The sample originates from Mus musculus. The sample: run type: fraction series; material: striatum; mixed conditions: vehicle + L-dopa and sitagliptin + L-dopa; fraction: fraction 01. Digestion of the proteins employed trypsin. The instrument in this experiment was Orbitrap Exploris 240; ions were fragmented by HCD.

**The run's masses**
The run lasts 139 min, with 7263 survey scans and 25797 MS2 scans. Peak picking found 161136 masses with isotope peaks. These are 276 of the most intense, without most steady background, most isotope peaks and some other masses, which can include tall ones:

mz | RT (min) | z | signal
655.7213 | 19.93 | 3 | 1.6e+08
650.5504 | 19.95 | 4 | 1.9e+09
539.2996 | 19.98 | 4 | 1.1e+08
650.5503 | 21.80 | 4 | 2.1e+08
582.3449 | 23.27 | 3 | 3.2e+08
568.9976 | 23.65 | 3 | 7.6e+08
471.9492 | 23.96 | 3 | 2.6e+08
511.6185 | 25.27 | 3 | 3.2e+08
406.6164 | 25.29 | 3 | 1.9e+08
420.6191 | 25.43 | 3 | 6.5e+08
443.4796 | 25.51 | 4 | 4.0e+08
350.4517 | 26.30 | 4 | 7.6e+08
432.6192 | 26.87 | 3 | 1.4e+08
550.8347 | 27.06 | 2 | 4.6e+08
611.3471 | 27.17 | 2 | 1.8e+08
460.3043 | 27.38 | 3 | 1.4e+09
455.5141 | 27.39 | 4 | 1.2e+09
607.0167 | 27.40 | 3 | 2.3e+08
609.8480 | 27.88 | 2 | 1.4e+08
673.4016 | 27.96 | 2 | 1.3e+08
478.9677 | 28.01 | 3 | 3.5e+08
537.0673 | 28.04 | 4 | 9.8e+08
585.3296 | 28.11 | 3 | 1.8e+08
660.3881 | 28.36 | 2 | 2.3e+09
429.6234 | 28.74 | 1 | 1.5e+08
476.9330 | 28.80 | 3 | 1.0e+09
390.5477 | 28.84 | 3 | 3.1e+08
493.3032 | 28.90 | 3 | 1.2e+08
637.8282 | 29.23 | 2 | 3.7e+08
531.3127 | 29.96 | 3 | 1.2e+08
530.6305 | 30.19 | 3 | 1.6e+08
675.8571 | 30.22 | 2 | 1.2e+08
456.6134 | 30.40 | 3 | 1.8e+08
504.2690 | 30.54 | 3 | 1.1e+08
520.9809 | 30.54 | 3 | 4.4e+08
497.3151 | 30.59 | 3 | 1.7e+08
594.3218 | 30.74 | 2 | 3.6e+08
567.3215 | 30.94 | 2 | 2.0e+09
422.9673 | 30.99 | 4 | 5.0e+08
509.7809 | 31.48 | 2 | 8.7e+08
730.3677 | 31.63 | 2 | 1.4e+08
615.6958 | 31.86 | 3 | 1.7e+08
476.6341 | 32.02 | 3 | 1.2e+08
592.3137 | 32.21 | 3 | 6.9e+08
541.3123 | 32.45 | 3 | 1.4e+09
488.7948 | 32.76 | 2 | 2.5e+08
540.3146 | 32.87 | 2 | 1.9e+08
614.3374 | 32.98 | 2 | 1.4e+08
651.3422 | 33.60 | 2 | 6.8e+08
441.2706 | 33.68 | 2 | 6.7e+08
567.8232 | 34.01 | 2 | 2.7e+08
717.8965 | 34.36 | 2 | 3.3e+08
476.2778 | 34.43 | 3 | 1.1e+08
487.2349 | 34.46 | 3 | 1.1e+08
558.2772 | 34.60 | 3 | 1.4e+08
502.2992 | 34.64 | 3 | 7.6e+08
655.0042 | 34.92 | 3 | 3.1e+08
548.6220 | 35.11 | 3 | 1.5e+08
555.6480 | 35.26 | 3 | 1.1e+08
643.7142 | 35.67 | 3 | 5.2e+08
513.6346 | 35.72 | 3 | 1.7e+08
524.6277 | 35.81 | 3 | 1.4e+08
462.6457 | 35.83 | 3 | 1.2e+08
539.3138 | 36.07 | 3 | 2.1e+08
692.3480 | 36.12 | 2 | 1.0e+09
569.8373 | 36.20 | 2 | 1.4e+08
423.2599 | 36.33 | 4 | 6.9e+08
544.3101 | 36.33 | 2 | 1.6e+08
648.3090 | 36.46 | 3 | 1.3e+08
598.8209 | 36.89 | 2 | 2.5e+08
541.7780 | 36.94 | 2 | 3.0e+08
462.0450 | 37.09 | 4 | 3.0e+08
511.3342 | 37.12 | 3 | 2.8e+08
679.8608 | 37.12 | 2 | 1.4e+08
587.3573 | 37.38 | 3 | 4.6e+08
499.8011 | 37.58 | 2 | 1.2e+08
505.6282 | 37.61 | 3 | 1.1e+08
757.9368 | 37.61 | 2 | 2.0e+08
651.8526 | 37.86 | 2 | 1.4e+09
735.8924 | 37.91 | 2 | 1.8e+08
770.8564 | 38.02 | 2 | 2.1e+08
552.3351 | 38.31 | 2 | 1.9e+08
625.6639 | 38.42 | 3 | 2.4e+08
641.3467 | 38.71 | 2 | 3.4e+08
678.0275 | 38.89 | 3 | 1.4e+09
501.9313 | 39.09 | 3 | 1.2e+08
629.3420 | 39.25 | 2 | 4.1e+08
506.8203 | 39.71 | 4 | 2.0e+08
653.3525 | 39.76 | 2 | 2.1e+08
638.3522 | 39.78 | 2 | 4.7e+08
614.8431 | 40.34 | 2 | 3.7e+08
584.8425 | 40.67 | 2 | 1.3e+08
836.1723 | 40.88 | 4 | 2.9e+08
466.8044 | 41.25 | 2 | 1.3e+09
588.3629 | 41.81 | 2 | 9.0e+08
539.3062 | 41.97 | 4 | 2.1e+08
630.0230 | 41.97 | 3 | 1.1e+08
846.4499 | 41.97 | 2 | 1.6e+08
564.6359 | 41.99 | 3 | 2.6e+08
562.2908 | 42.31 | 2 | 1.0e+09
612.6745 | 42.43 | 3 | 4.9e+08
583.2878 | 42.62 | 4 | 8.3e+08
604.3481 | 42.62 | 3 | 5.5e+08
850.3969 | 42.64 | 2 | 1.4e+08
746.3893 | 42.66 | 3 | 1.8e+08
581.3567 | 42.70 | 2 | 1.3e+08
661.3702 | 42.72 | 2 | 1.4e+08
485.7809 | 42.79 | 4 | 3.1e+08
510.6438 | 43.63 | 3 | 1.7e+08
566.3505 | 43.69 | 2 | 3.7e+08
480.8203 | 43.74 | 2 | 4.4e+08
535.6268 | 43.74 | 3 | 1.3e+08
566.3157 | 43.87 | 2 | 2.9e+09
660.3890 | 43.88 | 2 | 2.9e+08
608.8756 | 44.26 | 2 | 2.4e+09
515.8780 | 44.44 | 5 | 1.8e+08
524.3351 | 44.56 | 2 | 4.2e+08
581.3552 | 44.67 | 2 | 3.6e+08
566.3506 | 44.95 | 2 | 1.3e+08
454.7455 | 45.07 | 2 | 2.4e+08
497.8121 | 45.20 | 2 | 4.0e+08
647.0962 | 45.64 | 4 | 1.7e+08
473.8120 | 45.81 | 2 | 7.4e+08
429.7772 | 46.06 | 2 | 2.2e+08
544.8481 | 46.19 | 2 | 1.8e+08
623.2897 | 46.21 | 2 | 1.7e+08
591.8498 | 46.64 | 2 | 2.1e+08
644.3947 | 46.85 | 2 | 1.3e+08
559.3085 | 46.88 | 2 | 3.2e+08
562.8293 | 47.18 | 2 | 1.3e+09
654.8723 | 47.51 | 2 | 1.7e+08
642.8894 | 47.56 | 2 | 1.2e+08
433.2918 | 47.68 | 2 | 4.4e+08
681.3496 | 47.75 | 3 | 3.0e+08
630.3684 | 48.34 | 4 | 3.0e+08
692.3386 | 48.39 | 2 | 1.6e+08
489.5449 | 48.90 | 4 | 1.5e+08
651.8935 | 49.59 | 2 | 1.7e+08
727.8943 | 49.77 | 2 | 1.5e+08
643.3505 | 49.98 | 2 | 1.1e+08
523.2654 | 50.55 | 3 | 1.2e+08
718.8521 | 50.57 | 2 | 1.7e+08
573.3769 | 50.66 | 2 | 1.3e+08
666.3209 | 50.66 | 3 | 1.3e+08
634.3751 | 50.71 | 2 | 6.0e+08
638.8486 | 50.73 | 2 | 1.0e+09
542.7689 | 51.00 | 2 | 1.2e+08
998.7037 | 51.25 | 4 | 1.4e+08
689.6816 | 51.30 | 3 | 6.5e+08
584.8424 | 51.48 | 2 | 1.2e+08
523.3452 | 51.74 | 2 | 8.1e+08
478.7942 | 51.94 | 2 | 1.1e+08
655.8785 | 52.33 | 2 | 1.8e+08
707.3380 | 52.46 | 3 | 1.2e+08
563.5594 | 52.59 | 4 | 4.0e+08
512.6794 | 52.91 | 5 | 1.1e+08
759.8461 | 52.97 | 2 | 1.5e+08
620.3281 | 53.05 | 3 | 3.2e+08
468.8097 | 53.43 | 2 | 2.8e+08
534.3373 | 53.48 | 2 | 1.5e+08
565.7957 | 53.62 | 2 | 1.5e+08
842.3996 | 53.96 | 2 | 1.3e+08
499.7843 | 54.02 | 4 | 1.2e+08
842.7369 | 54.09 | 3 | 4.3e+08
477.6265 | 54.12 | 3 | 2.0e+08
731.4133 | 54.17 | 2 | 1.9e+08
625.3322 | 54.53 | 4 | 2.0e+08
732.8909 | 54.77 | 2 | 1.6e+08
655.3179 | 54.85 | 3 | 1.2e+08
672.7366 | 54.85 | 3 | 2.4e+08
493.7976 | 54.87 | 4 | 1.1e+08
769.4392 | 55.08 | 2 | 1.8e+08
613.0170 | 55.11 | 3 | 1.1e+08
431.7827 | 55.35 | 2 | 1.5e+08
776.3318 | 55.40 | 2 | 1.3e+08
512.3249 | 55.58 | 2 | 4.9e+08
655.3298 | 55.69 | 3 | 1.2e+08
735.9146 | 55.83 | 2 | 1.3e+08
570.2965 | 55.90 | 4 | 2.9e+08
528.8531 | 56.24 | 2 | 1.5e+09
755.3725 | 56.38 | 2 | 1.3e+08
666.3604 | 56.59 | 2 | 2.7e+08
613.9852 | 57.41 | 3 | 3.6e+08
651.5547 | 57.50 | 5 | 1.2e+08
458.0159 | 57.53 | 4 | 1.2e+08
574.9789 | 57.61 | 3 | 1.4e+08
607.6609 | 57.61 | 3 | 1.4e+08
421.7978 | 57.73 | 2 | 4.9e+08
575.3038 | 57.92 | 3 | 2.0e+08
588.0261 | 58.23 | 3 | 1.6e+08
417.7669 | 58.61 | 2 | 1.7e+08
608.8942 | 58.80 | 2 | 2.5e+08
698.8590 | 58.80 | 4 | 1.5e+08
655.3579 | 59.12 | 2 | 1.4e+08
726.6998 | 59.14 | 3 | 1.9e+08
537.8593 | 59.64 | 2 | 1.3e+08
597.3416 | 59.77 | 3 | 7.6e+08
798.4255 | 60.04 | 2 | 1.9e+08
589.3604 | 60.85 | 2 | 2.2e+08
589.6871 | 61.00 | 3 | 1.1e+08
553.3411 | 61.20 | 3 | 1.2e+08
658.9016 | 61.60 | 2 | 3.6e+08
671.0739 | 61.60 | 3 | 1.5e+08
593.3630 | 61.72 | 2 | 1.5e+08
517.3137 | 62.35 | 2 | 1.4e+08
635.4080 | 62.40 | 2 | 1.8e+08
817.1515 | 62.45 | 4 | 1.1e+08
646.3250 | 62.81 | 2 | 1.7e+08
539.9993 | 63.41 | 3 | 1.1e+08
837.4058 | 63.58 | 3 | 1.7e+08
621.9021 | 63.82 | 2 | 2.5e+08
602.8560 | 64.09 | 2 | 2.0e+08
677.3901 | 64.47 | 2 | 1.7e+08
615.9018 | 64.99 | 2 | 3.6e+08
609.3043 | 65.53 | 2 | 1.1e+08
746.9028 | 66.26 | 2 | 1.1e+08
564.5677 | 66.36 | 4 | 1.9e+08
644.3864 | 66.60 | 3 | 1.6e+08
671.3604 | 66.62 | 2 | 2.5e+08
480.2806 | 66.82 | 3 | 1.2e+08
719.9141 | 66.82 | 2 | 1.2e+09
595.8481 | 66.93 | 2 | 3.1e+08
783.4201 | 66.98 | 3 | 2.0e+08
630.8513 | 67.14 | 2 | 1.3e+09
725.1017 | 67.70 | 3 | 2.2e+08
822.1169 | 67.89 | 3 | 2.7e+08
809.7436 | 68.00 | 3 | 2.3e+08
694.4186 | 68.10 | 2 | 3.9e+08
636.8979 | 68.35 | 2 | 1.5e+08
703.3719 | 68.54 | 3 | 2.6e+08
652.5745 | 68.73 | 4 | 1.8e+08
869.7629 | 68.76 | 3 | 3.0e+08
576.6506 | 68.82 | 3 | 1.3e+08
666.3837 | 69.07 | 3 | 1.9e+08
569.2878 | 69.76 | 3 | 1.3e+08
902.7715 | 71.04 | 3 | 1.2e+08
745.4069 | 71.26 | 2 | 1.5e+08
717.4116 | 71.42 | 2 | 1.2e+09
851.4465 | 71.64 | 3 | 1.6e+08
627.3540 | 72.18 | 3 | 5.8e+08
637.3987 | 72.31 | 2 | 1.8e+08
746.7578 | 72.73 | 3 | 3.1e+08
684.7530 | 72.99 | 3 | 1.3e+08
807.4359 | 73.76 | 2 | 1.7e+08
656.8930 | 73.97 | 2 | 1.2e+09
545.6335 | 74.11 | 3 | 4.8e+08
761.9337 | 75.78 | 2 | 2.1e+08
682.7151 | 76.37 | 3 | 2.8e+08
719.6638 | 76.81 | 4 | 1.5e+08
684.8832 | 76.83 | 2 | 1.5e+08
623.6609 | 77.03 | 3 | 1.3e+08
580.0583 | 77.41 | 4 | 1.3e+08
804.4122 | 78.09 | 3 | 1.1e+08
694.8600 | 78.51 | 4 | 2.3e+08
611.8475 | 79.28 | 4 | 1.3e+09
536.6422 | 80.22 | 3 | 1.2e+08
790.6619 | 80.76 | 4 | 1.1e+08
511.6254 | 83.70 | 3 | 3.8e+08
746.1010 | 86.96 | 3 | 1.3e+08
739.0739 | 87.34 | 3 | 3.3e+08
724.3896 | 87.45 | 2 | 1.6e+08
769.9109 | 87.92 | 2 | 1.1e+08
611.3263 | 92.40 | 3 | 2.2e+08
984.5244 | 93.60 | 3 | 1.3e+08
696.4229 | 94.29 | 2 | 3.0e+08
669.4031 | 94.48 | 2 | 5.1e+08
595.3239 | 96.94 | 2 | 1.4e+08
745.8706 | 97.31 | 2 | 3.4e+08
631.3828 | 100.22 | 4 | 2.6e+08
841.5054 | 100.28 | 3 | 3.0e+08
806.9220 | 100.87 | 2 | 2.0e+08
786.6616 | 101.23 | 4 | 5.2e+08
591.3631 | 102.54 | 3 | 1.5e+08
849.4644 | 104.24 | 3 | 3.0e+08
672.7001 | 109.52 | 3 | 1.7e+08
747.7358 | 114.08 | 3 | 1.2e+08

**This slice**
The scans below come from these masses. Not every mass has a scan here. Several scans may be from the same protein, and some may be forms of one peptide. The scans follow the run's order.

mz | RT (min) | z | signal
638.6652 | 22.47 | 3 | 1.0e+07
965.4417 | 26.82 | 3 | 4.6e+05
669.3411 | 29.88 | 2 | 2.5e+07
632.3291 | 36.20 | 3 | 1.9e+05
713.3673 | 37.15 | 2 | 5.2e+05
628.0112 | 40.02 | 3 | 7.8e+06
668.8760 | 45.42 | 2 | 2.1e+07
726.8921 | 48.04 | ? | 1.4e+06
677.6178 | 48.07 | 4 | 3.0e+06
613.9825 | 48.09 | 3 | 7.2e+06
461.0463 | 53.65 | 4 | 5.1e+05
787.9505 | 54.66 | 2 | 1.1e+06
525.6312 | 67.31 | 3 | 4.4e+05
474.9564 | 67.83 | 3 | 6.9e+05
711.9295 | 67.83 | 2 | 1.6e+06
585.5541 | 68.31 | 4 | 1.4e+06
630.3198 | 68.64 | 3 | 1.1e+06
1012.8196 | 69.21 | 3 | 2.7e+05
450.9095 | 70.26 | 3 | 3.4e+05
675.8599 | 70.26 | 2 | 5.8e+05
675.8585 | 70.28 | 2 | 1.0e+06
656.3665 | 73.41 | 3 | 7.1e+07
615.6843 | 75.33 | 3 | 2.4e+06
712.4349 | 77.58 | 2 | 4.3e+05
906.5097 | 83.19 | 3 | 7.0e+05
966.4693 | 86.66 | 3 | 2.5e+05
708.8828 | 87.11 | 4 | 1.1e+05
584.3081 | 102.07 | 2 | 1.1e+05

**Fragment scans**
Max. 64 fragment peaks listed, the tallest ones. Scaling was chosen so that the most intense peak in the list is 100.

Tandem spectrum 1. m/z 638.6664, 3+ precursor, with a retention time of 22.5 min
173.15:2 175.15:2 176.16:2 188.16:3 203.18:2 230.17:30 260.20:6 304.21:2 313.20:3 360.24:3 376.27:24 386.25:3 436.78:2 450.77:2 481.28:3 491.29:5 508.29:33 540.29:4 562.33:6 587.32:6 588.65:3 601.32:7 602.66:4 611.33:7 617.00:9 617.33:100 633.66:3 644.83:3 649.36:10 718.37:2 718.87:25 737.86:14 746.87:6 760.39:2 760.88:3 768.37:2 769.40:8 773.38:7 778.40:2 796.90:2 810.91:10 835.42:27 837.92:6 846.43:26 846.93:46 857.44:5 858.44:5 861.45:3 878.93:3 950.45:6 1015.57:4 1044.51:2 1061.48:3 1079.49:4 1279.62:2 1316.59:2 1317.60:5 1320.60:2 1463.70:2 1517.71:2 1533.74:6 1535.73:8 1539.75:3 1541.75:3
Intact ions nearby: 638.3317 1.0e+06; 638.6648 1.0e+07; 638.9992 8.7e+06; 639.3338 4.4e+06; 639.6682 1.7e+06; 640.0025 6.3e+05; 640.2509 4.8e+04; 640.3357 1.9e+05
Match: [TMT6plex]-M[Oxidation]TK[TMT6plex]EDGESADK[TMT6plex] [very high, 99%]
Annotated peaks:
  617.33 parent-CH4SO³⁺
  230.17 whole tag
  835.42 y6
  718.87 y9²⁺
  376.27 y1
  649.36 y4
  769.40 y10²⁺
  562.33 y3
  950.45 y7
  491.29 y2
  1079.49 y8
  1015.57 b5-CH4SO
  540.29 b5²⁺
  760.88 y10-NH3²⁺
  1061.48 y8-H2O
  760.39 y5-H2O
  778.40 y5

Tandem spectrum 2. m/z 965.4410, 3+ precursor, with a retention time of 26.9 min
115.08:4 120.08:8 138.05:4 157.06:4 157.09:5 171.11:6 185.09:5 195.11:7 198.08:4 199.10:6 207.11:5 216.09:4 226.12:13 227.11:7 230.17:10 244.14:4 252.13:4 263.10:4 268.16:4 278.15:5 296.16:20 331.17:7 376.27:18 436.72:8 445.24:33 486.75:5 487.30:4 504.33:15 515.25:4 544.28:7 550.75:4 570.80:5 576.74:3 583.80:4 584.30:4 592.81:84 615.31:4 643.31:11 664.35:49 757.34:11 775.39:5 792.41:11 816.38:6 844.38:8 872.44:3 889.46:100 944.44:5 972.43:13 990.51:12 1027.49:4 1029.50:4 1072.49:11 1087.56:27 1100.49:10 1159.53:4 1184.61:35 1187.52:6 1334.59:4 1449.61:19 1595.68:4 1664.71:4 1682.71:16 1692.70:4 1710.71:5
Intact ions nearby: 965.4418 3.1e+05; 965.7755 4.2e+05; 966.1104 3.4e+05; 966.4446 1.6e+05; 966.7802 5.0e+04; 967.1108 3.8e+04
Match: SRSPSQNSQQSFDSSSPPTPQC[Carbamidomethyl]QK[TMT6plex] [very high, 99%]
Annotated peaks:
  889.46 y5
  592.81 y8²⁺
  664.35 y3
  1184.61 y8
  445.24 y5²⁺
  1087.56 y7
  296.16 int(PPT)
  1449.61 b13
  376.27 y1
  1682.71 a16
  504.33 y2
  972.43 b9
  226.12 int(PQ)
  990.51 y6
  643.31 b6
  1072.49 a10
  792.41 y4
  757.34 b7
  230.17 whole tag
  1100.49 b10
  120.08 immonium F
  436.72 y5-NH3²⁺
  844.38 b8
  227.11 b2-NH3
  195.11 int(PP)
  331.17 b3
  544.28 y7²⁺
  816.38 a8
  1187.52 b11
  171.11 int(PT-CO)
  199.10 int(PT)
  185.09 int(SP)
  775.39 y4-NH3
  1710.71 b16
  278.15 int(PPT-H2O)
  944.44 a9
  486.75 y6-H2O²⁺
  157.09 int(SP-CO)
  615.31 a6
  263.10 int(FD)
  584.30 y8-NH3²⁺
  515.25 b5
  1692.70 b16-H2O
  487.30 y2-NH3
  583.80 y8-H2O²⁺
  1159.53 a11
  1334.59 b12
  244.14 b2
  216.09 int(SQ)
  550.75 b10²⁺
  198.08 int(SQ-H2O)
  872.44 y5-NH3

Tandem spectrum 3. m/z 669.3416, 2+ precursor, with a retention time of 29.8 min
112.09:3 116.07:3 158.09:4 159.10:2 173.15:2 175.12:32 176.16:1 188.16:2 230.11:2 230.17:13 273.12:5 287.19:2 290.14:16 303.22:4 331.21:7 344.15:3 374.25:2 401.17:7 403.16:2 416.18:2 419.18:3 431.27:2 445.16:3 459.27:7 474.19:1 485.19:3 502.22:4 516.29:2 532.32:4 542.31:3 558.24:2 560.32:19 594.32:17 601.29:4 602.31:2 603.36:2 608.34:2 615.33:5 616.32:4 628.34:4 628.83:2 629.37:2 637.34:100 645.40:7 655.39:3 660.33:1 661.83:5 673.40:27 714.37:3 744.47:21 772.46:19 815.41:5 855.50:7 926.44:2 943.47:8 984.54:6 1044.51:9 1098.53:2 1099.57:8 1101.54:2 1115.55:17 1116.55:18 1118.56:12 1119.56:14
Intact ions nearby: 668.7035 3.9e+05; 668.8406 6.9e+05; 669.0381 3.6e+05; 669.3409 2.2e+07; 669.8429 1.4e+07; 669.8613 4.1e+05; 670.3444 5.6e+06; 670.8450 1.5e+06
Match: [TMT6plex]-TQTLVM[Oxidation]EDR [very high, 99%]
Annotated peaks:
  637.34 parent-CH4SO²⁺
  175.12 y1
  673.40 b4
  744.47 a5
  560.32 b3
  772.46 b5
  290.14 y2
  230.17 whole tag
  1099.57 b8-CH4SO
  943.47 y8-CH4SO
  645.40 a4
  855.50 b6-CH4SO
  401.17 y3-H2O
  331.21 b1
  459.27 b2
  984.54 b7-CH4SO
  815.41 y7-CH4SO
  273.12 y2-NH3
  158.09 y1-NH3
  303.22 a1
  532.32 a3
  502.22 y4-CH4SO
  601.29 y5-CH4SO
  655.39 b4-H2O
  714.37 y6-CH4SO
  112.09 immonium R-NH3
  419.18 y3
  542.31 b3-H2O
  431.27 a2
  660.33 parent-H2O²⁺

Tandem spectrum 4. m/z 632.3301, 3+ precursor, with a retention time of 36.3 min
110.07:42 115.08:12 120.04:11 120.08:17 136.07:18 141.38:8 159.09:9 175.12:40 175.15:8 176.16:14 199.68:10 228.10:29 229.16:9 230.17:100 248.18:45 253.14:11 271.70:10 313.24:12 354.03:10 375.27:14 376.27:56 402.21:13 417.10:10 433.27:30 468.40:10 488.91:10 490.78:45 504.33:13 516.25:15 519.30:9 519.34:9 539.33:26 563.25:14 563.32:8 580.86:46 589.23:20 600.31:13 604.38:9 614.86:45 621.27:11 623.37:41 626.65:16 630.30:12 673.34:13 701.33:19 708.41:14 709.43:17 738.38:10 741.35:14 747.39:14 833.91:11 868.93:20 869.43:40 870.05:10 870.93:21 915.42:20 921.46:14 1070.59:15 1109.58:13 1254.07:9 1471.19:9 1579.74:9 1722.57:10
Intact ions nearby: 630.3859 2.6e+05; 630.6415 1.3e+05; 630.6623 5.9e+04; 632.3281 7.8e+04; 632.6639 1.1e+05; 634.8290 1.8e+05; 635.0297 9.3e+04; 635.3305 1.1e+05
Match: [TMT6plex]-GDNNAVDDRGLYK[TMT6plex] [very high, 99%]
Annotated peaks:
  230.17 whole tag
  376.27 y1
  490.78 y6²⁺
  433.27 y5²⁺
  539.33 y2
  915.42 b7
  701.33 b5
  136.07 immonium Y
  709.43 y4
  626.65 parent-NH3³⁺
  516.25 b3
  747.39 y11²⁺
  673.34 a5
  402.21 b2
  630.30 b4
  738.38 y11-H2O²⁺

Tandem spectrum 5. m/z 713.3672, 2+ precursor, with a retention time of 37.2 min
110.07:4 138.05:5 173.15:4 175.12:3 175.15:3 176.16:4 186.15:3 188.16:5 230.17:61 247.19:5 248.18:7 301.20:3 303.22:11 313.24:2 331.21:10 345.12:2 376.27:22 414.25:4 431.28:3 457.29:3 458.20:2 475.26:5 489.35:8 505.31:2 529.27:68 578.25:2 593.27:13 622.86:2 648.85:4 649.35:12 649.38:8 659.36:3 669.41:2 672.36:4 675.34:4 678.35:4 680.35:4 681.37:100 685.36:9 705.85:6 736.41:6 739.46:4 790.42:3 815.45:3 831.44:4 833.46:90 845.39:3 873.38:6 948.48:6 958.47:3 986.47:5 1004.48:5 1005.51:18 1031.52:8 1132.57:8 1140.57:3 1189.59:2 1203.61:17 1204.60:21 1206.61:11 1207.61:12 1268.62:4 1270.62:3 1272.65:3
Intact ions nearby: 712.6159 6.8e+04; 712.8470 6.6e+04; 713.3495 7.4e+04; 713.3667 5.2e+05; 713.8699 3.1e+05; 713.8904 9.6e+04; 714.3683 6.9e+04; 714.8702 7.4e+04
Match: [TMT6plex]-TM[Oxidation]DPSC[Carbamidomethyl]LK[TMT6plex] [very high, 99%]
Annotated peaks:
  681.37 parent-CH4SO²⁺
  833.46 y5
  529.27 b3-CH4SO
  230.17 whole tag
  376.27 y1
  593.27 b3
  303.22 a1
  331.21 b1
  1031.52 y7-CH4SO
  489.35 y2
  649.38 y3
  873.38 b6-CH4SO
  948.48 y6
  736.41 y4
  986.47 b7-CH4SO
  414.25 b2-CH4SO
  815.45 y5-H2O
  345.12 int(PSC[Carbamidomethyl])
  458.20 int(PSC[Carbamidomethyl]L)

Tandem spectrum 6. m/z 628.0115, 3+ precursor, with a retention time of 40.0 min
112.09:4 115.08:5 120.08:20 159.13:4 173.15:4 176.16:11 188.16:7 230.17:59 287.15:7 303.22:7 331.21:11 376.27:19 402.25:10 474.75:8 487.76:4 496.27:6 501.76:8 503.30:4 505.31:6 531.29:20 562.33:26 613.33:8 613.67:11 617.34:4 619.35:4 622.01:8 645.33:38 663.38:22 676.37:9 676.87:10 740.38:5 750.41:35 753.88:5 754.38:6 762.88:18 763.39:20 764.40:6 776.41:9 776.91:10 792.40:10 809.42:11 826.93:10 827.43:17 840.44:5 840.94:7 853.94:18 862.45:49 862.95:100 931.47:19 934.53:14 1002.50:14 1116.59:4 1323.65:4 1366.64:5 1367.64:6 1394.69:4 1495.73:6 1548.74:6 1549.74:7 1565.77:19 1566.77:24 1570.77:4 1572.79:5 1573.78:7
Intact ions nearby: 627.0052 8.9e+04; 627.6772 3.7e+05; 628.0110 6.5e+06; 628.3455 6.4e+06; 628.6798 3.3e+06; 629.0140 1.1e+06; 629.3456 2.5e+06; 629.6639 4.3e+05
Match: [TMT6plex]-TAENFRALSTGEK[TMT6plex] [very high, 99%]
Annotated peaks:
  230.17 whole tag
  645.33 b4
  750.41 y5
  562.33 y3
  663.38 y4
  531.29 b3
  120.08 immonium F
  376.27 y1
  931.47 b6-NH3
  1002.50 b7-NH3
  934.53 y7
  331.21 b1
  676.87 y10²⁺ M+1
  402.25 b2
  776.91 y12²⁺ M+1
  792.40 b5
  776.41 y12²⁺
  676.37 y10²⁺
  622.01 parent-H2O³⁺
  474.75 b6²⁺
  501.76 b7-NH3²⁺
  303.22 a1
  754.38 b12²⁺ M+1
  505.31 y2
  764.40 a5
  753.88 b12²⁺
  112.09 immonium R-NH3
  617.34 a4
  619.35 y9²⁺
  503.30 a3

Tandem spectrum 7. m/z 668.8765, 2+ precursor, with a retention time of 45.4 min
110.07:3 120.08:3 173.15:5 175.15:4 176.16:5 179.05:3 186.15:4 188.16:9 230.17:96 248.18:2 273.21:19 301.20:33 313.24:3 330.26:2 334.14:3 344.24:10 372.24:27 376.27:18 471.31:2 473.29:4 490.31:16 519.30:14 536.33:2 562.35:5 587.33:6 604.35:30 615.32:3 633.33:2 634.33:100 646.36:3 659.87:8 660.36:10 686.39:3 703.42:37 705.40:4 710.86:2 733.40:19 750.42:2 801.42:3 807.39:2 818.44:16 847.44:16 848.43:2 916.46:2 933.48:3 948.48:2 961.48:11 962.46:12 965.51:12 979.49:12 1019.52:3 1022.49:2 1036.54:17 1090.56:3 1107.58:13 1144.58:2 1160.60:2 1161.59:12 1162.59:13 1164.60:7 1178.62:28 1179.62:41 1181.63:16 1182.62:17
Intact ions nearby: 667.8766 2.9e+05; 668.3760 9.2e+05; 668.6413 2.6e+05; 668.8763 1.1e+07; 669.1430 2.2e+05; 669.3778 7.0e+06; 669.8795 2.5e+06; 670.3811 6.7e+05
Match: [TMT6plex]-AAFDVNNK[TMT6plex] [very high, 99%]
Annotated peaks:
  634.33 b4
  230.17 whole tag
  703.42 y4
  301.20 b1
  604.35 y3
  372.24 b2
  733.40 b5
  273.21 a1
  376.27 y1
  1036.54 y7
  818.44 y5
  490.31 y2
  847.44 b6
  519.30 b3
  965.51 y6
  961.48 b7
  344.24 a2
  660.36 parent-NH3²⁺
  659.87 parent-H2O²⁺
  587.33 y3-NH3
  473.29 y2-NH3
  705.40 a5
  933.48 a7
  1019.52 y7-NH3
  334.14 int(AFD)
  686.39 y4-NH3
  801.42 y5-NH3
  120.08 immonium F
  948.48 y6-NH3

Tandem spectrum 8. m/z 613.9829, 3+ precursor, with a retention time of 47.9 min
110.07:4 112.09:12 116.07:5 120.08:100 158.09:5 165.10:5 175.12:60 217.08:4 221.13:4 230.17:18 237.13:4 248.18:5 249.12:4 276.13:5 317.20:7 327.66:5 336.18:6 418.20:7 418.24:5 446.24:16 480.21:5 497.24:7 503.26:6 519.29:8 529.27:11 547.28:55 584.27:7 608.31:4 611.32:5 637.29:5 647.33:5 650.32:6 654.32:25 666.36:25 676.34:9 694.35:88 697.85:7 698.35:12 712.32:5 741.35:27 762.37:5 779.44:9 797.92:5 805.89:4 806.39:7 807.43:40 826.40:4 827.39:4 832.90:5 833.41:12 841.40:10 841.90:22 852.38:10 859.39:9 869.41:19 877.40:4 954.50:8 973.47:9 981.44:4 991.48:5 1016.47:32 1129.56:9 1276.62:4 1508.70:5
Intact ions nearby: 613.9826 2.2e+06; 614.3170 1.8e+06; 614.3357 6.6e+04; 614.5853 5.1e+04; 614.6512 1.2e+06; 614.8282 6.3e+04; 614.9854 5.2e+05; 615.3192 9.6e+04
Match: [TMT6plex]-SETFIFQSPRQDR [very high, 99%]
Annotated peaks:
  120.08 immonium F
  694.35 b4
  175.12 y1
  547.28 b3
  807.43 b5
  1016.47 y8-NH3
  741.35 y6-NH3
  666.36 a4
  654.32 y5-NH3
  869.41 y7-NH3
  230.17 whole tag
  446.24 b2
  833.41 b12²⁺
  112.09 immonium R-NH3
  529.27 b3-H2O
  676.34 b4-H2O
  779.44 a5
  1129.56 y9-NH3
  954.50 b6
  519.29 a3
  497.24 int(PRQD)
  418.20 y3
  697.85 y11²⁺
  317.20 b1
  336.18 y5²⁺
  158.09 y1-NH3
  647.33 y10²⁺
  327.66 y5-NH3²⁺
  762.37 y12²⁺
  276.13 int(FQ)
  418.24 a2
  608.31 parent-NH3³⁺
  1276.62 y10-NH3
  249.12 int(TF)
  221.13 int(TF-CO)

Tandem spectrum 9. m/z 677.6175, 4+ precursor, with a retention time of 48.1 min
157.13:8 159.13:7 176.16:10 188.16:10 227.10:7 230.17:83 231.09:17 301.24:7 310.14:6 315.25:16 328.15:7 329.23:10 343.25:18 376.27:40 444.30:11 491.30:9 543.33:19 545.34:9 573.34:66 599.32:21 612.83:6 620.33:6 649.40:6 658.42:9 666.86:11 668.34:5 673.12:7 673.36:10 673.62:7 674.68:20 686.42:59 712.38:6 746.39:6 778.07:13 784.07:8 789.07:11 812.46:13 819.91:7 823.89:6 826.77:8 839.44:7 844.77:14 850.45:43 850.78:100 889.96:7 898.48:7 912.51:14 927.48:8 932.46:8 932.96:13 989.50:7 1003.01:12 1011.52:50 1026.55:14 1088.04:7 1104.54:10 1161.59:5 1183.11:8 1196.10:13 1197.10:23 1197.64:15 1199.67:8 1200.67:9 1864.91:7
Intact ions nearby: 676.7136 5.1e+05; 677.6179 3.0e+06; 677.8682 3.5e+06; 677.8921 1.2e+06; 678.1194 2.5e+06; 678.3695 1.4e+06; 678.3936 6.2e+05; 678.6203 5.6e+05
Match: [TMT6plex]-ITEIPETVSRQC[Carbamidomethyl]SK[TMT6plex]EDK[TMT6plex] [very high, 99%]
Annotated peaks:
  230.17 whole tag
  573.34 b3
  686.42 b4
  1011.52 y13²⁺
  376.27 y1
  599.32 y11³⁺
  674.68 y13³⁺
  343.25 b1
  231.09 int(TE)
  315.25 a1
  912.51 b6
  778.07 b16³⁺
  1003.01 y13-NH3²⁺
  789.07 y16³⁺
  444.30 b2
  673.36 parent-NH3⁴⁺
  545.34 a3
  658.42 a4
  491.30 y2
  1183.11 y16²⁺
  673.62 parent-NH3⁴⁺ M+1
  227.10 int(PE)
  673.12 parent-H2O⁴⁺
  328.15 int(PET)
  898.48 y11²⁺
  839.44 y10-NH3²⁺
  889.96 y11-NH3²⁺
  612.83 y6²⁺
  712.38 y14³⁺
  746.39 y8-NH3²⁺
  310.14 int(PET-H2O)
  620.33 y3
  668.34 y7-NH3²⁺

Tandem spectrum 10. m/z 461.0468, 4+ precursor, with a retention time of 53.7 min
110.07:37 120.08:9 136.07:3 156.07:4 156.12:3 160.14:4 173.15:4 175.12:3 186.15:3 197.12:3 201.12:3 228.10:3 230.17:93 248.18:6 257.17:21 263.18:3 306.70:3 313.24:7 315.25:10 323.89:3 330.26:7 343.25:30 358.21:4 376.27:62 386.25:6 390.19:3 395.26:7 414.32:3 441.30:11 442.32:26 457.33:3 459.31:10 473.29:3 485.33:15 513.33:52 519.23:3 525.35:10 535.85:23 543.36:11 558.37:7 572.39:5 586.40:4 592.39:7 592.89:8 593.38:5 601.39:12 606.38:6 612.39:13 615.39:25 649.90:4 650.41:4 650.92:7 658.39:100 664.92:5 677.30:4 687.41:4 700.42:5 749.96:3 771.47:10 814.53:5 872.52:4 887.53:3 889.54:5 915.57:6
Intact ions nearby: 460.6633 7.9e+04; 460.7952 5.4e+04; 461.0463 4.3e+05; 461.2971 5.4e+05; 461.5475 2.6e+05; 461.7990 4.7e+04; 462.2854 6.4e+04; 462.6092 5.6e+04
Match: [TMT6plex]-LVTDLTK[TMT6plex]VHK[TMT6plex] [very high, 99%]
Annotated peaks:
  658.39 b4
  230.17 whole tag
  376.27 y1
  513.33 y2
  110.07 immonium H
  343.25 b1
  442.32 b2
  615.39 b7²⁺
  535.85 y5²⁺
  257.17 y2²⁺
  485.33 y4²⁺
  612.39 y3
  543.36 b3
  441.30 int(TK[TMT6plex]-H2O)
  459.31 int(TK[TMT6plex])
  525.35 b3-H2O
  315.25 a1
  771.47 b5
  592.89 y6²⁺ M+1
  592.39 y6²⁺
  395.26 y6³⁺
  558.37 int(TK[TMT6plex]V)
  606.38 b7-H2O²⁺
  572.39 int(LTK[TMT6plex])
  700.42 y8²⁺
  664.92 b8²⁺
  650.41 y7²⁺ M+1
  649.90 y7²⁺
  872.52 b6
  687.41 int(DLTK[TMT6plex])
  749.96 y9²⁺
  306.70 y3²⁺
  414.32 a2
  323.89 y4³⁺
  457.33 int(K[TMT6plex]V)
  201.12 int(VT)

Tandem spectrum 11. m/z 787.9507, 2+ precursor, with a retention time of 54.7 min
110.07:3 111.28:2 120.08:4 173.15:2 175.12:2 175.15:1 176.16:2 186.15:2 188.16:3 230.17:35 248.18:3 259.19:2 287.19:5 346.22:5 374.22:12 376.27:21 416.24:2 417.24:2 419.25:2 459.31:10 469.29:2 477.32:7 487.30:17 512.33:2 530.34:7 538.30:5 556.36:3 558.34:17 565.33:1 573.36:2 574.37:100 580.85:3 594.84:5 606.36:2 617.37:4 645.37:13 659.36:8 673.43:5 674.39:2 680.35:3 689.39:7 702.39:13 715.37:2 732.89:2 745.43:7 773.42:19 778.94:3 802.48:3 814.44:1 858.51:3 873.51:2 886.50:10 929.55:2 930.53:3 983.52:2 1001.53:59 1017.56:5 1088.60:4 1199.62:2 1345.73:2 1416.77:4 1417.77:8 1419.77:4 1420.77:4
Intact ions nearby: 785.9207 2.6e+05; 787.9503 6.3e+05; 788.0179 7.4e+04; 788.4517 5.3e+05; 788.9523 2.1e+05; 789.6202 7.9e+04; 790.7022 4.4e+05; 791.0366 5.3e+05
Match: [TMT6plex]-GSLASGALDPTK[TMT6plex] [very high, 99%]
Annotated peaks:
  574.37 y3
  1001.53 b9
  230.17 whole tag
  376.27 y1
  773.42 b7
  487.30 b3
  558.34 b4
  702.39 b6
  645.37 b5
  374.22 b2
  886.50 b8
  459.31 a3
  477.32 y2
  745.43 a7
  530.34 a4
  689.39 y4
  346.22 a2
  287.19 b1
  1017.56 y8
  617.37 a5
  1088.60 y9
  930.53 y7
  778.94 parent-H2O²⁺
  802.48 y5
  858.51 a8
  556.36 y3-H2O
  983.52 b9-H2O
  259.19 a1
  873.51 y6
  469.29 b3-H2O
  1199.62 b11
  674.39 a6

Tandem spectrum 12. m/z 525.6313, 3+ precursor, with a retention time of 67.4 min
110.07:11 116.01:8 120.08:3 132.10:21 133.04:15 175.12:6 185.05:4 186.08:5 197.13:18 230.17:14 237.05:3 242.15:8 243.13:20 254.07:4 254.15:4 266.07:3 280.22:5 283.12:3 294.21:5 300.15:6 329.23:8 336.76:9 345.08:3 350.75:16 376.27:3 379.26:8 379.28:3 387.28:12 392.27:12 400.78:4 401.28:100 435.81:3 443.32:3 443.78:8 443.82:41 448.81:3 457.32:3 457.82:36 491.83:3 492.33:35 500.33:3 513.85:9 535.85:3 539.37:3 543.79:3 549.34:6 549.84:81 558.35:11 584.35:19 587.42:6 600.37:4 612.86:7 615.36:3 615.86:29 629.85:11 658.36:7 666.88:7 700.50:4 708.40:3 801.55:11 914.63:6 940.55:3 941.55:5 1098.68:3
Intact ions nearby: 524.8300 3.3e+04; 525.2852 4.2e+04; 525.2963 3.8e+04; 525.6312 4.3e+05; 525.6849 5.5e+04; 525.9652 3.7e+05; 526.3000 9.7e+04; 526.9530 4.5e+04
Match: [TMT6plex]-K[TMT6plex]ITIS[Dehydrated]DC[Carbamidomethyl]GQL [high, 85%]; alternatively none of these [very low, 15%]
Annotated peaks:
  401.28 b3²⁺
  549.84 b6²⁺
  457.82 b4²⁺
  492.33 b5²⁺
  132.10 y1
  243.13 y2-NH3
  350.75 b2²⁺
  133.04 immonium C(cam)
  230.17 whole tag
  392.27 b3-H2O²⁺
  801.55 b3
  629.85 b7²⁺
  242.15 y2-H2O
  658.36 b8²⁺
  914.63 b4
  587.42 b1
  300.15 y3-NH3
  294.21 b1²⁺
  186.08 int(GQ)
  185.05 int(S[Dehydrated]D)
  700.50 b2
  1098.68 b6
  345.08 int(S[Dehydrated]DC[Carbamidomethyl])
  448.81 b4-H2O²⁺

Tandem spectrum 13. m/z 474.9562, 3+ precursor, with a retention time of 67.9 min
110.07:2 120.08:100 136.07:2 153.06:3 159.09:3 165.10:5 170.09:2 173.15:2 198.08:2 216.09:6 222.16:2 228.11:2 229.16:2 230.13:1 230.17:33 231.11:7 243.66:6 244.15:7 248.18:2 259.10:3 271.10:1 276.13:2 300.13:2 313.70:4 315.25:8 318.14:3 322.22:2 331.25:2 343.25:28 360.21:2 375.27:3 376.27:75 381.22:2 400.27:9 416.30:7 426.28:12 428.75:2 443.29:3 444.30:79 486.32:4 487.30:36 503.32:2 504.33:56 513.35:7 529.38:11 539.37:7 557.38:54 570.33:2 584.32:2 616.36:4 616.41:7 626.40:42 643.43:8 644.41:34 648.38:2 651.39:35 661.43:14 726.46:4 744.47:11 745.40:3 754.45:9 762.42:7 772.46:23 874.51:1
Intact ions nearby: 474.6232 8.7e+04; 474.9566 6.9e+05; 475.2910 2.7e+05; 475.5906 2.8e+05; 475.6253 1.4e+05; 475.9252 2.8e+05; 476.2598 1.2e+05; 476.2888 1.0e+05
Match: [TMT6plex]-LTLSQFQK[TMT6plex] [very high, 99%]
Annotated peaks:
  120.08 immonium F
  444.30 b2
  376.27 y1
  504.33 y2
  557.38 b3
  626.40 b4-H2O
  487.30 y2-NH3
  651.39 y3
  644.41 b4
  230.17 whole tag
  343.25 b1
  772.46 b5
  426.28 b2-H2O
  529.38 a3
  744.47 a5
  754.45 b5-H2O
  315.25 a1
  539.37 b3-H2O
  616.41 a4
  416.30 a2
  244.15 y2-NH3²⁺
  762.42 y4-NH3
  216.09 int(SQ)
  486.32 y2-H2O
  198.08 int(SQ-H2O)
  276.13 int(QF)

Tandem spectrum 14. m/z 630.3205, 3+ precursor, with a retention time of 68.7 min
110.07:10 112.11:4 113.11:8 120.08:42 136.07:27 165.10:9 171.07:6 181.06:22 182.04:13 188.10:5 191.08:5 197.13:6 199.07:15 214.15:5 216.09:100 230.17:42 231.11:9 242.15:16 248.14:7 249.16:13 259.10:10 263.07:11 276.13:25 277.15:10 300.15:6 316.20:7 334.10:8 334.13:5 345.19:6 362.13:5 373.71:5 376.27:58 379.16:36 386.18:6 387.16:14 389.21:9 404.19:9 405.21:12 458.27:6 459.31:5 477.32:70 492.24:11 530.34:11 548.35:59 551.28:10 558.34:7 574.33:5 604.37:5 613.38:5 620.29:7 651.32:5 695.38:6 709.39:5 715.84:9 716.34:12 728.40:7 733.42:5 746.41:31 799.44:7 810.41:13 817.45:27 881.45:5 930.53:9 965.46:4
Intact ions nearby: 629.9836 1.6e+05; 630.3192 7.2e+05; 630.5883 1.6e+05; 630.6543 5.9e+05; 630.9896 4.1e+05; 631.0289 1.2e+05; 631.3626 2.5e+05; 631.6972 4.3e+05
Match: SQYLQFQLADM[Oxidation]ATK[TMT6plex] [very high, 99%]
Annotated peaks:
  216.09 b2
  477.32 y2
  548.35 y3
  376.27 y1
  120.08 immonium F
  230.17 whole tag
  379.16 b3
  746.41 y5-CH4SO
  136.07 immonium Y
  817.45 y6-CH4SO
  276.13 int(QF)
  242.15 int(LQ)
  199.07 b2-NH3
  249.16 int(YL-CO)
  810.41 y5
  405.21 int(QYL)
  530.34 y3-H2O
  492.24 b4
  263.07 int(DM[Oxidation])
  277.15 int(YL)
  930.53 y7-CH4SO
  404.19 int(QFQ)
  389.21 int(LQF)
  334.10 int(ADM[Oxidation])
  620.29 b5
  248.14 int(QF-CO)
  695.38 y4
  300.15 int(LAD)
  214.15 int(LQ-CO)
  881.45 y6
  362.13 b3-NH3
  459.31 y2-H2O
  188.10 a2

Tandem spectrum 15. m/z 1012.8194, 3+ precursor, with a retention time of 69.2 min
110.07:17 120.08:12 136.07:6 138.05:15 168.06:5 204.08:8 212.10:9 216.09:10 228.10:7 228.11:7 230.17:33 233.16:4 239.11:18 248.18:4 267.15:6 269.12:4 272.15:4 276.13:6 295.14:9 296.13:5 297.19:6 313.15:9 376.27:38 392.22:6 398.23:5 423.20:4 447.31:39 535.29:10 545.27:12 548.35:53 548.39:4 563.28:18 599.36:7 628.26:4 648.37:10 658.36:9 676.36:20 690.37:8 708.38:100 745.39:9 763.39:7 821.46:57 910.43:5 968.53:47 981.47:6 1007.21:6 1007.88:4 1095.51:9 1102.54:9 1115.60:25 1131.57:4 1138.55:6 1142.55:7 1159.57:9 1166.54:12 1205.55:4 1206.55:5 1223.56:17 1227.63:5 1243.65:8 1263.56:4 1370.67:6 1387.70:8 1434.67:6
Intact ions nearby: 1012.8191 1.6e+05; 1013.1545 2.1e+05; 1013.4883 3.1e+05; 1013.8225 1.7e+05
Match: HTGPGILSM[Oxidation]ANAGPNTNGSQFFIC[Carbamidomethyl]TAK[TMT6plex] [very high, 99%]
Annotated peaks:
  708.38 y4
  821.46 y5
  548.35 y3
  968.53 y6
  447.31 y2
  376.27 y1
  230.17 whole tag
  1115.60 y7
  676.36 b7
  563.28 b6
  239.11 b2
  1223.56 b13
  110.07 immonium H
  545.27 b6-H2O
  1166.54 b12
  120.08 immonium F
  535.29 a6
  648.37 a7
  216.09 int(NT)
  313.15 int(PNT)
  745.39 b8-H2O
  212.10 int(PN)
  1159.57 b13-CH4SO
  1102.54 b12-CH4SO
  1095.51 b11
  658.36 b7-H2O
  295.14 int(FF)
  1243.65 y8
  690.37 y4-H2O
  1387.70 y10
  763.39 b8
  1370.67 y10-NH3
  1138.55 a12
  981.47 b10
  267.15 int(FF-CO)
  276.13 int(QF)
  1434.67 b15
  296.13 b3
  910.43 b9
  1206.55 b13-H2O M+1
  269.12 int(GPN)
  423.20 int(QFF)
  1205.55 b13-H2O

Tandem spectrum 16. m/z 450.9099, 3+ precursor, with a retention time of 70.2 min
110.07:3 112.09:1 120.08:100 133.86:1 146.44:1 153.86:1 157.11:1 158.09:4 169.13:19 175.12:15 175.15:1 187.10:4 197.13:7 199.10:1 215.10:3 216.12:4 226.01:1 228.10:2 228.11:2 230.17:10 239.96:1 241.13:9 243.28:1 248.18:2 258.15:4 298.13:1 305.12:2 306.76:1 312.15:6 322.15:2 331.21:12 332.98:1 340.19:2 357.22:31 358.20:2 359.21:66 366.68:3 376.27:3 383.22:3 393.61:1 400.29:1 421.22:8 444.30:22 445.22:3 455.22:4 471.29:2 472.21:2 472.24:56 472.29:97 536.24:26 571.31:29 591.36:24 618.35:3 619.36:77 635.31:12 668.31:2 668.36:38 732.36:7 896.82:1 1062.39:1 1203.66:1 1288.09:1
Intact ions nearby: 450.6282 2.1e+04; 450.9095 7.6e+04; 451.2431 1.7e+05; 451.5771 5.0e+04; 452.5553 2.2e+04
Match: [TMT6plex]-ELFPVDVM[Oxidation]R [very high, 99%]
Annotated peaks:
  120.08 immonium F
  472.29 b2
  619.36 b3
  359.21 b1
  472.24 y4-CH4SO
  668.36 y6-CH4SO
  357.22 y3-CH4SO
  571.31 y5-CH4SO
  536.24 y4
  591.36 a3
  444.30 a2
  169.13 int(PV-CO)
  175.12 y1
  635.31 y5
  331.21 a1
  230.17 whole tag
  421.22 y3
  197.13 int(PV)
  732.36 y6
  312.15 int(PVD)
  158.09 y1-NH3
  187.10 int(VD-CO)
  258.15 y2-CH4SO
  366.68 y6²⁺
  215.10 int(VD)
  358.20 int(LFP)
  305.12 y2-NH3
  322.15 y2
  112.09 immonium R-NH3
  157.11 y1-H2O

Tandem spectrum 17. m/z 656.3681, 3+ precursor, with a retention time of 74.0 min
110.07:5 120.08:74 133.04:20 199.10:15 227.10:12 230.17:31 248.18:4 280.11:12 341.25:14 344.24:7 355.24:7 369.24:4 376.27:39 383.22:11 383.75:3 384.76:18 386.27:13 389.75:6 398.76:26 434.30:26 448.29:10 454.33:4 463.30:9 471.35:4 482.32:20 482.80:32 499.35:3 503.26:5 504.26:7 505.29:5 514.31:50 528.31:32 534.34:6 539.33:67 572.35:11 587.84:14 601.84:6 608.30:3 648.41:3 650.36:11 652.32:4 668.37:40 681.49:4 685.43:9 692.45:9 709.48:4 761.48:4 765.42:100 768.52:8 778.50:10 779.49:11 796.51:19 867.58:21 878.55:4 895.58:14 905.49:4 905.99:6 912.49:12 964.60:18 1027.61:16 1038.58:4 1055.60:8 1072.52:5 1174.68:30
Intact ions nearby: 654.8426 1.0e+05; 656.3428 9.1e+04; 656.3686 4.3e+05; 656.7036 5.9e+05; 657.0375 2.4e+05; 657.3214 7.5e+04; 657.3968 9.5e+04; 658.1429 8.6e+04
Match: [TMT6plex]-RIPLSVC[Carbamidomethyl]FPEYK[TMT6plex] [very high, 99%]
Annotated peaks:
  765.42 y4
  120.08 immonium F
  539.33 y2
  668.37 y3
  376.27 y1
  528.31 b7²⁺
  230.17 whole tag
  398.76 b5²⁺
  867.58 a6
  133.04 immonium C(cam)
  482.32 b2-NH3
  796.51 b5
  1027.61 a7
  199.10 int(PE-CO)
  895.58 b6
  386.27 b1
  912.49 y5
  227.10 int(PE)
  650.36 parent-H2O³⁺
  779.49 b5-NH3
  383.22 y4²⁺
  448.29 b6²⁺
  778.50 b5-H2O
  692.45 b4-NH3
  1055.60 b7
  768.52 a5
  355.24 b4²⁺
  601.84 b8²⁺
  389.75 b5-H2O²⁺
  1072.52 y6
  709.48 b4
  878.55 b6-NH3
  681.49 a4
  1038.58 b7-NH3
  471.35 a2
  499.35 b2

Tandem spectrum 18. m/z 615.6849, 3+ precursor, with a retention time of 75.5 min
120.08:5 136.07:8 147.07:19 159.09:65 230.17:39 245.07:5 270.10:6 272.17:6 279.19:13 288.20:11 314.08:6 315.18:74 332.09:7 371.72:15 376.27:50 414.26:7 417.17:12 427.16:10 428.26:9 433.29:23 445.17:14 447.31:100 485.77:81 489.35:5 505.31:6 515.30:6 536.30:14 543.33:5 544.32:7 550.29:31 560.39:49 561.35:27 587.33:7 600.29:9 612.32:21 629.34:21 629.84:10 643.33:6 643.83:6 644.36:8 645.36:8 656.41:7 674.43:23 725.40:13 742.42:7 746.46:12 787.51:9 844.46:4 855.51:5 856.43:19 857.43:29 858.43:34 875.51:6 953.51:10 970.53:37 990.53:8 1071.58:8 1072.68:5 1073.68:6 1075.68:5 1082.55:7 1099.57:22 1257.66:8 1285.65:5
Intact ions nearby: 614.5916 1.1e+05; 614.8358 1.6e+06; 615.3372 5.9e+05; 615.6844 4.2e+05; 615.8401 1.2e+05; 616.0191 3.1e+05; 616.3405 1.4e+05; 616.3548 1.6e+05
Match: [TMT6plex]-RQDLIDEWIAK[TMT6plex] [very high, 99%]
Annotated peaks:
  447.31 y2
  485.77 b6²⁺
  315.18 b3²⁺
  159.09 immonium W
  376.27 y1
  560.39 y3
  230.17 whole tag
  970.53 b6
  550.29 b7²⁺
  1099.57 b7
  612.32 b3-NH3
  629.34 b3
  371.72 b4²⁺
  725.40 b4-NH3
  746.46 y4
  953.51 b6-NH3
  428.26 b5²⁺
  1071.58 a7
  1257.66 a8
  990.53 y6
  1082.55 b7-NH3
  742.42 b4
  875.51 y5
  643.83 b8²⁺ M+1
  643.33 b8²⁺
  1285.65 b8
  855.51 b5
  245.07 int(DE)

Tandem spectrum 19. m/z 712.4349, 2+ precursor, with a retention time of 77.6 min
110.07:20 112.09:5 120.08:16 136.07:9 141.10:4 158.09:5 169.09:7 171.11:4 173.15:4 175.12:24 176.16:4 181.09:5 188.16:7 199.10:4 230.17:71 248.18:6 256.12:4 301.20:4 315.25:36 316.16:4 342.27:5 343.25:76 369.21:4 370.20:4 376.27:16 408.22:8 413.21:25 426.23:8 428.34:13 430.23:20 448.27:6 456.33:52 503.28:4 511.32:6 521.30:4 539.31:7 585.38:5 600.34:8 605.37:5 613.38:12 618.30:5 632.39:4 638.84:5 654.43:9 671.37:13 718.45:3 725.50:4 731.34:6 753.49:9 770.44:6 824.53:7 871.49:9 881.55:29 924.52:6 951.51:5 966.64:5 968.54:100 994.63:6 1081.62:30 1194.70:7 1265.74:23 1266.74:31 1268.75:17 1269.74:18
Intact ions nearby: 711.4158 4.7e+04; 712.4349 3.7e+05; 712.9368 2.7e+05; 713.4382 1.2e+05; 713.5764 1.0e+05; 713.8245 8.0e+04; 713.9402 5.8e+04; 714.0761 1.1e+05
Match: [TMT6plex]-LLPTVAGIPASR [very high, 99%]
Annotated peaks:
  968.54 y10
  343.25 b1
  230.17 whole tag
  456.33 b2
  315.25 a1
  1081.62 y11
  881.55 b7
  413.21 y4-NH3
  175.12 y1
  430.23 y4
  428.34 a2
  671.37 y7
  871.49 y9
  753.49 b5
  654.43 b4
  600.34 y6
  426.23 int(PTVAG)
  824.53 b6
  169.09 int(PA)
  539.31 int(PTVAGI)
  994.63 b8
  770.44 y8
  951.51 y10-NH3
  966.64 a8
  112.09 immonium R-NH3
  158.09 y1-NH3
  181.09 int(PT-H2O)
  369.21 int(PTVA)
  256.12 int(PAS)
  725.50 a5
  141.10 int(PA-CO)
  199.10 int(PT)
  171.11 int(VA)
  316.16 y3-NH3

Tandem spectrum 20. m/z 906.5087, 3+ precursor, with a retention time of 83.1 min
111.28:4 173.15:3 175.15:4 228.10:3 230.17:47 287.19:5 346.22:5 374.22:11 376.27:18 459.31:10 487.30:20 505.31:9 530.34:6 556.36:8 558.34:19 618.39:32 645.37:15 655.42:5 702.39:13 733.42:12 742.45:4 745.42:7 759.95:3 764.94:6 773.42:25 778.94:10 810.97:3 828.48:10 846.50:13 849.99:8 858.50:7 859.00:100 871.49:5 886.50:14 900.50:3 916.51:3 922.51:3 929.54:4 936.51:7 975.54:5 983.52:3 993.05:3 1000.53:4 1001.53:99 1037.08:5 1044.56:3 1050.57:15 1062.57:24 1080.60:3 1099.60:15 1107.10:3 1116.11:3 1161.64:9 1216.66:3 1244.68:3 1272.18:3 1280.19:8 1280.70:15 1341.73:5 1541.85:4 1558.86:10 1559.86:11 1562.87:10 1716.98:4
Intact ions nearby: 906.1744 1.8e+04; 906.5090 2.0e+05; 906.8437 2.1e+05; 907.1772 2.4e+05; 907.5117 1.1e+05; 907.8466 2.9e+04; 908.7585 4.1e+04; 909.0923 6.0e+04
Against scan 11, the neutral mass is about 1142.62 Da heavier. Shared peaks include scan 11's b3, b4, b5, b6, b7, b8, b9 and y1. Shifted by that mass: scan 11's y3 to 1716.98 (y11 here).
Match: [TMT6plex]-GSLASGALDPTK[TMT6plex]VSELDLEK[TMT6plex] [very high, 99%]
Annotated peaks:
  859.00 y11²⁺
  1001.53 b9
  230.17 whole tag
  618.39 y3
  773.42 b7
  1062.57 y7
  487.30 b3
  558.34 b4
  376.27 y1
  645.37 b5
  1050.57 b17²⁺
  886.50 b8
  702.39 b6
  846.50 y5
  733.42 y4
  374.22 b2
  828.48 b13²⁺
  778.94 b12²⁺
  459.31 a3
  1161.64 y8
  505.31 y2
  556.36 int(PTK[TMT6plex])
  849.99 y11-H2O²⁺
  936.51 b15²⁺
  745.42 a7
  530.34 a4
  1037.08 y15²⁺
  871.49 int(PTK[TMT6plex]VSE)
  655.42 int(PTK[TMT6plex]V)
  287.19 b1
  346.22 a2
  975.54 y6
  742.45 int(PTK[TMT6plex]VS)
  1716.98 y11
  759.95 y9²⁺
  1080.60 y16²⁺
  1116.11 y17²⁺
  900.50 parent-H2O³⁺
  1107.10 b18²⁺
  1044.56 y7-H2O
  983.52 b9-H2O
  993.05 b16²⁺
  916.51 y12²⁺

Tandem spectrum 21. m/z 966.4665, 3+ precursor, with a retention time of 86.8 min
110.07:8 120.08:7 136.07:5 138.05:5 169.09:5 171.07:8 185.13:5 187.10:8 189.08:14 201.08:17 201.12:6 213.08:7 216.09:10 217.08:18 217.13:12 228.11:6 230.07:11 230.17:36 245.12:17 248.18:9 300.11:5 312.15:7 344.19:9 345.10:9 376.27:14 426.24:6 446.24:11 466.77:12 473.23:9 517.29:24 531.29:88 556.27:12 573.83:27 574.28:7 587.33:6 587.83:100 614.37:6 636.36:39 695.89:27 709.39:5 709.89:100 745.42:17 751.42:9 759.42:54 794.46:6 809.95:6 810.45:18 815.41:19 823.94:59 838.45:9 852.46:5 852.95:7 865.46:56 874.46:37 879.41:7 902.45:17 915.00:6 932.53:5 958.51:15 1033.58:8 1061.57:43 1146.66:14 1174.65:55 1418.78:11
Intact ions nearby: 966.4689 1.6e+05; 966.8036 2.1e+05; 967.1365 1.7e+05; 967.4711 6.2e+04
Match: [TMT6plex]-TDK[TMT6plex]EEIPFVETVSVNDDNTSEA [high, 90%]
Annotated peaks:
  709.89 b8²⁺
  587.83 b6²⁺
  531.29 b5²⁺
  823.94 b10²⁺
  865.46 b11-H2O²⁺
  1174.65 b6
  759.42 b9²⁺
  1061.57 b5
  636.36 b7²⁺
  874.46 b11²⁺
  230.17 whole tag
  217.08 int(SE)
  245.12 int(PF)
  201.08 y2-H2O
  958.51 b13-H2O²⁺
  189.08 int(TS)
  1146.66 a6
  466.77 b4²⁺
  217.13 int(PF-CO)
  1418.78 b8
  446.24 b2
  230.07 int(ND)
  216.09 int(NT)
  344.19 int(PFV)
  345.10 int(NDD)
  473.23 int(PFVE)
  171.07 int(TS-H2O)
  1033.58 a5
  187.10 int(VS)
  120.08 immonium F
  574.28 int(PFVET)
  201.12 int(TV)
  915.00 b12-H2O²⁺
  932.53 b4
  169.09 int(VS-H2O)

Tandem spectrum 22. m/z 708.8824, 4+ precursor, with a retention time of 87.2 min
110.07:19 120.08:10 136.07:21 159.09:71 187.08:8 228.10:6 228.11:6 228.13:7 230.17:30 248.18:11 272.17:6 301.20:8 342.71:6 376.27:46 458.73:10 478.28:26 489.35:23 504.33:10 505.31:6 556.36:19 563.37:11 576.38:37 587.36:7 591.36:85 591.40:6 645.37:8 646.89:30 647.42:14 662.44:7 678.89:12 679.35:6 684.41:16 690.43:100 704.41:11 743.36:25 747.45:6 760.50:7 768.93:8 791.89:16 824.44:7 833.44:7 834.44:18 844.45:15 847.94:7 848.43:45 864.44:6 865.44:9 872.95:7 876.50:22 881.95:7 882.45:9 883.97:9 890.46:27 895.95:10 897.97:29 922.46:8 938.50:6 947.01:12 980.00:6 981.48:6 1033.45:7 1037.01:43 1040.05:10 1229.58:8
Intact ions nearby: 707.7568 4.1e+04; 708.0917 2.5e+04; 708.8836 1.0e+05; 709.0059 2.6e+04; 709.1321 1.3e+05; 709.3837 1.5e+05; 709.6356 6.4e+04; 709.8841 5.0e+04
Match: [TMT6plex]-AVGVQC[Carbamidomethyl]PVC[Carbamidomethyl]REPLVYDLASLK[TMT6plex] [very high, 99%]
Annotated peaks:
  376.27 y1
  848.43 b13²⁺
  1037.01 b16²⁺
  576.38 y3
  230.17 whole tag
  897.97 b14²⁺
  743.36 b11²⁺
  489.35 y2
  136.07 immonium Y
  556.36 b4
  684.41 b5
  791.89 b12²⁺
  844.45 b6
  647.42 y4
  301.20 b1
  760.50 y5

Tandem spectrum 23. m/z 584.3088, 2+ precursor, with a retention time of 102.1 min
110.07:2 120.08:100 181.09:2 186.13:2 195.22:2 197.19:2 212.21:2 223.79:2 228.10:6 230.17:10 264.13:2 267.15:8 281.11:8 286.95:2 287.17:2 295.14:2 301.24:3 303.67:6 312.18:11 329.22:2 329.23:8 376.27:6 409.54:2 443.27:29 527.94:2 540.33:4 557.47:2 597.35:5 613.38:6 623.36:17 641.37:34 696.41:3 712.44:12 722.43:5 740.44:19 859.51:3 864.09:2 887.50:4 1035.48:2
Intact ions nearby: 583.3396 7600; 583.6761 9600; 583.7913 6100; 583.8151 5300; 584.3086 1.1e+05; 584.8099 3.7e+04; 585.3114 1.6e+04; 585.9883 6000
Match: [TMT6plex]-VNPTVFFD [very high, 99%]
Annotated peaks:
  120.08 immonium F
  641.37 b4
  443.27 b2
  740.44 b5
  623.36 b4-H2O
  712.44 a5
  230.17 whole tag
  267.15 int(FF-CO)
  281.11 y2
  329.23 b1
  613.38 a4
  722.43 b5-H2O
  887.50 b6
  540.33 b3
  301.24 a1
  859.51 a6
  295.14 int(FF)

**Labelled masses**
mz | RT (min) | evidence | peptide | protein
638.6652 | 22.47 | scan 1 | [TMT6plex]-M[Oxidation]TK[TMT6plex]EDGESADK[TMT6plex] | Bcr
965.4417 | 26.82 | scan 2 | SRSPSQNSQQSFDSSSPPTPQC[Carbamidomethyl]QK[TMT6plex] | Bcr
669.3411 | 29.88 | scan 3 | [TMT6plex]-TQTLVM[Oxidation]EDR | Gpr158
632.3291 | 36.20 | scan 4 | [TMT6plex]-GDNNAVDDRGLYK[TMT6plex] | Sec11a
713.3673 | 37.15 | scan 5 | [TMT6plex]-TM[Oxidation]DPSC[Carbamidomethyl]LK[TMT6plex] | Kat7
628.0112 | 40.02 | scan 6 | [TMT6plex]-TAENFRALSTGEK[TMT6plex] | Ppia
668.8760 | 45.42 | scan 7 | [TMT6plex]-AAFDVNNK[TMT6plex] | Bcr
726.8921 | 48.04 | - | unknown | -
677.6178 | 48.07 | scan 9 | [TMT6plex]-ITEIPETVSRQC[Carbamidomethyl]SK[TMT6plex]EDK[TMT6plex] | Gpr158
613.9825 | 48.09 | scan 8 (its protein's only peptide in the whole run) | [TMT6plex]-SETFIFQSPRQDR | Ap3s1 (rests on one peptide)
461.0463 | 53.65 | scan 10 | [TMT6plex]-LVTDLTK[TMT6plex]VHK[TMT6plex] | ALB of Bos taurus, a contaminant
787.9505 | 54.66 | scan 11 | [TMT6plex]-GSLASGALDPTK[TMT6plex] | Bcr
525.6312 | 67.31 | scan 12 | [TMT6plex]-K[TMT6plex]ITIS[Dehydrated]DC[Carbamidomethyl]GQL | Ppia
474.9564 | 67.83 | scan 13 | [TMT6plex]-LTLSQFQK[TMT6plex] | Nup93
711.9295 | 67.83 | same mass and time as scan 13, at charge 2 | [TMT6plex]-LTLSQFQK[TMT6plex] | Nup93
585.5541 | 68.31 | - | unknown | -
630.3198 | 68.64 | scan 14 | SQYLQFQLADM[Oxidation]ATK[TMT6plex] | Acad8
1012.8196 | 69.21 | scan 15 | HTGPGILSM[Oxidation]ANAGPNTNGSQFFIC[Carbamidomethyl]TAK[TMT6plex] | Ppia
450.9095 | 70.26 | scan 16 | [TMT6plex]-ELFPVDVM[Oxidation]R | Acad8
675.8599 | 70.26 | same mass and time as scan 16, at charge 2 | [TMT6plex]-ELFPVDVM[Oxidation]R | Acad8
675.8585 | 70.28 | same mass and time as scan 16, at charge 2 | [TMT6plex]-ELFPVDVM[Oxidation]R | Acad8
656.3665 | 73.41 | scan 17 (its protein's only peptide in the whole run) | [TMT6plex]-RIPLSVC[Carbamidomethyl]FPEYK[TMT6plex] | Gnaz (rests on one peptide)
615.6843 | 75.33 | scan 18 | [TMT6plex]-RQDLIDEWIAK[TMT6plex] | Kat7
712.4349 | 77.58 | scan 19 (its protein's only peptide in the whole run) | [TMT6plex]-LLPTVAGIPASR | L3mbtl3 (rests on one peptide)
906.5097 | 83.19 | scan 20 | [TMT6plex]-GSLASGALDPTK[TMT6plex]VSELDLEK[TMT6plex] | Bcr
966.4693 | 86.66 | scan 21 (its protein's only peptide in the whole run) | [TMT6plex]-TDK[TMT6plex]EEIPFVETVSVNDDNTSEA | Nrip3 (rests on one peptide)
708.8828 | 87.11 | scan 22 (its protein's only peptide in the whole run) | [TMT6plex]-AVGVQC[Carbamidomethyl]PVC[Carbamidomethyl]REPLVYDLASLK[TMT6plex] | Rnf25 (rests on one peptide)
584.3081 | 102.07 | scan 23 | [TMT6plex]-VNPTVFFD | Ppia

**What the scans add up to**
- Scans 1, 2, 7, 11 and 20: 5 peptides of Breakpoint cluster region protein (Bcr, Q6PAJ1). These scans cover residues 369-392, 474-493, 985-995 and 1102-1109 of its 1270 residues.
- Scans 3 and 9: 2 peptides of Metabotropic glycine receptor (Gpr158, Q8C419). These scans cover residues 758-774 and 920-928 of its 1200 residues.
- Scans 5 and 18: 2 peptides of Histone acetyltransferase KAT7 (Kat7, Q5SVQ0). These scans cover residues 579-589 and 599-606 of its 613 residues.
- Scans 6, 12, 15 and 23: 4 peptides of Peptidyl-prolyl cis-trans isomerase A (Ppia, P17742). These scans cover residues 2-9, 32-44, 92-118 and 155-164 of its 164 residues.
- Scans 14 and 16: 2 peptides of Isobutyryl-CoA dehydrogenase, mitochondrial (Acad8, Q9D7B6). These scans cover residues 69-77 and 310-323 of its 413 residues.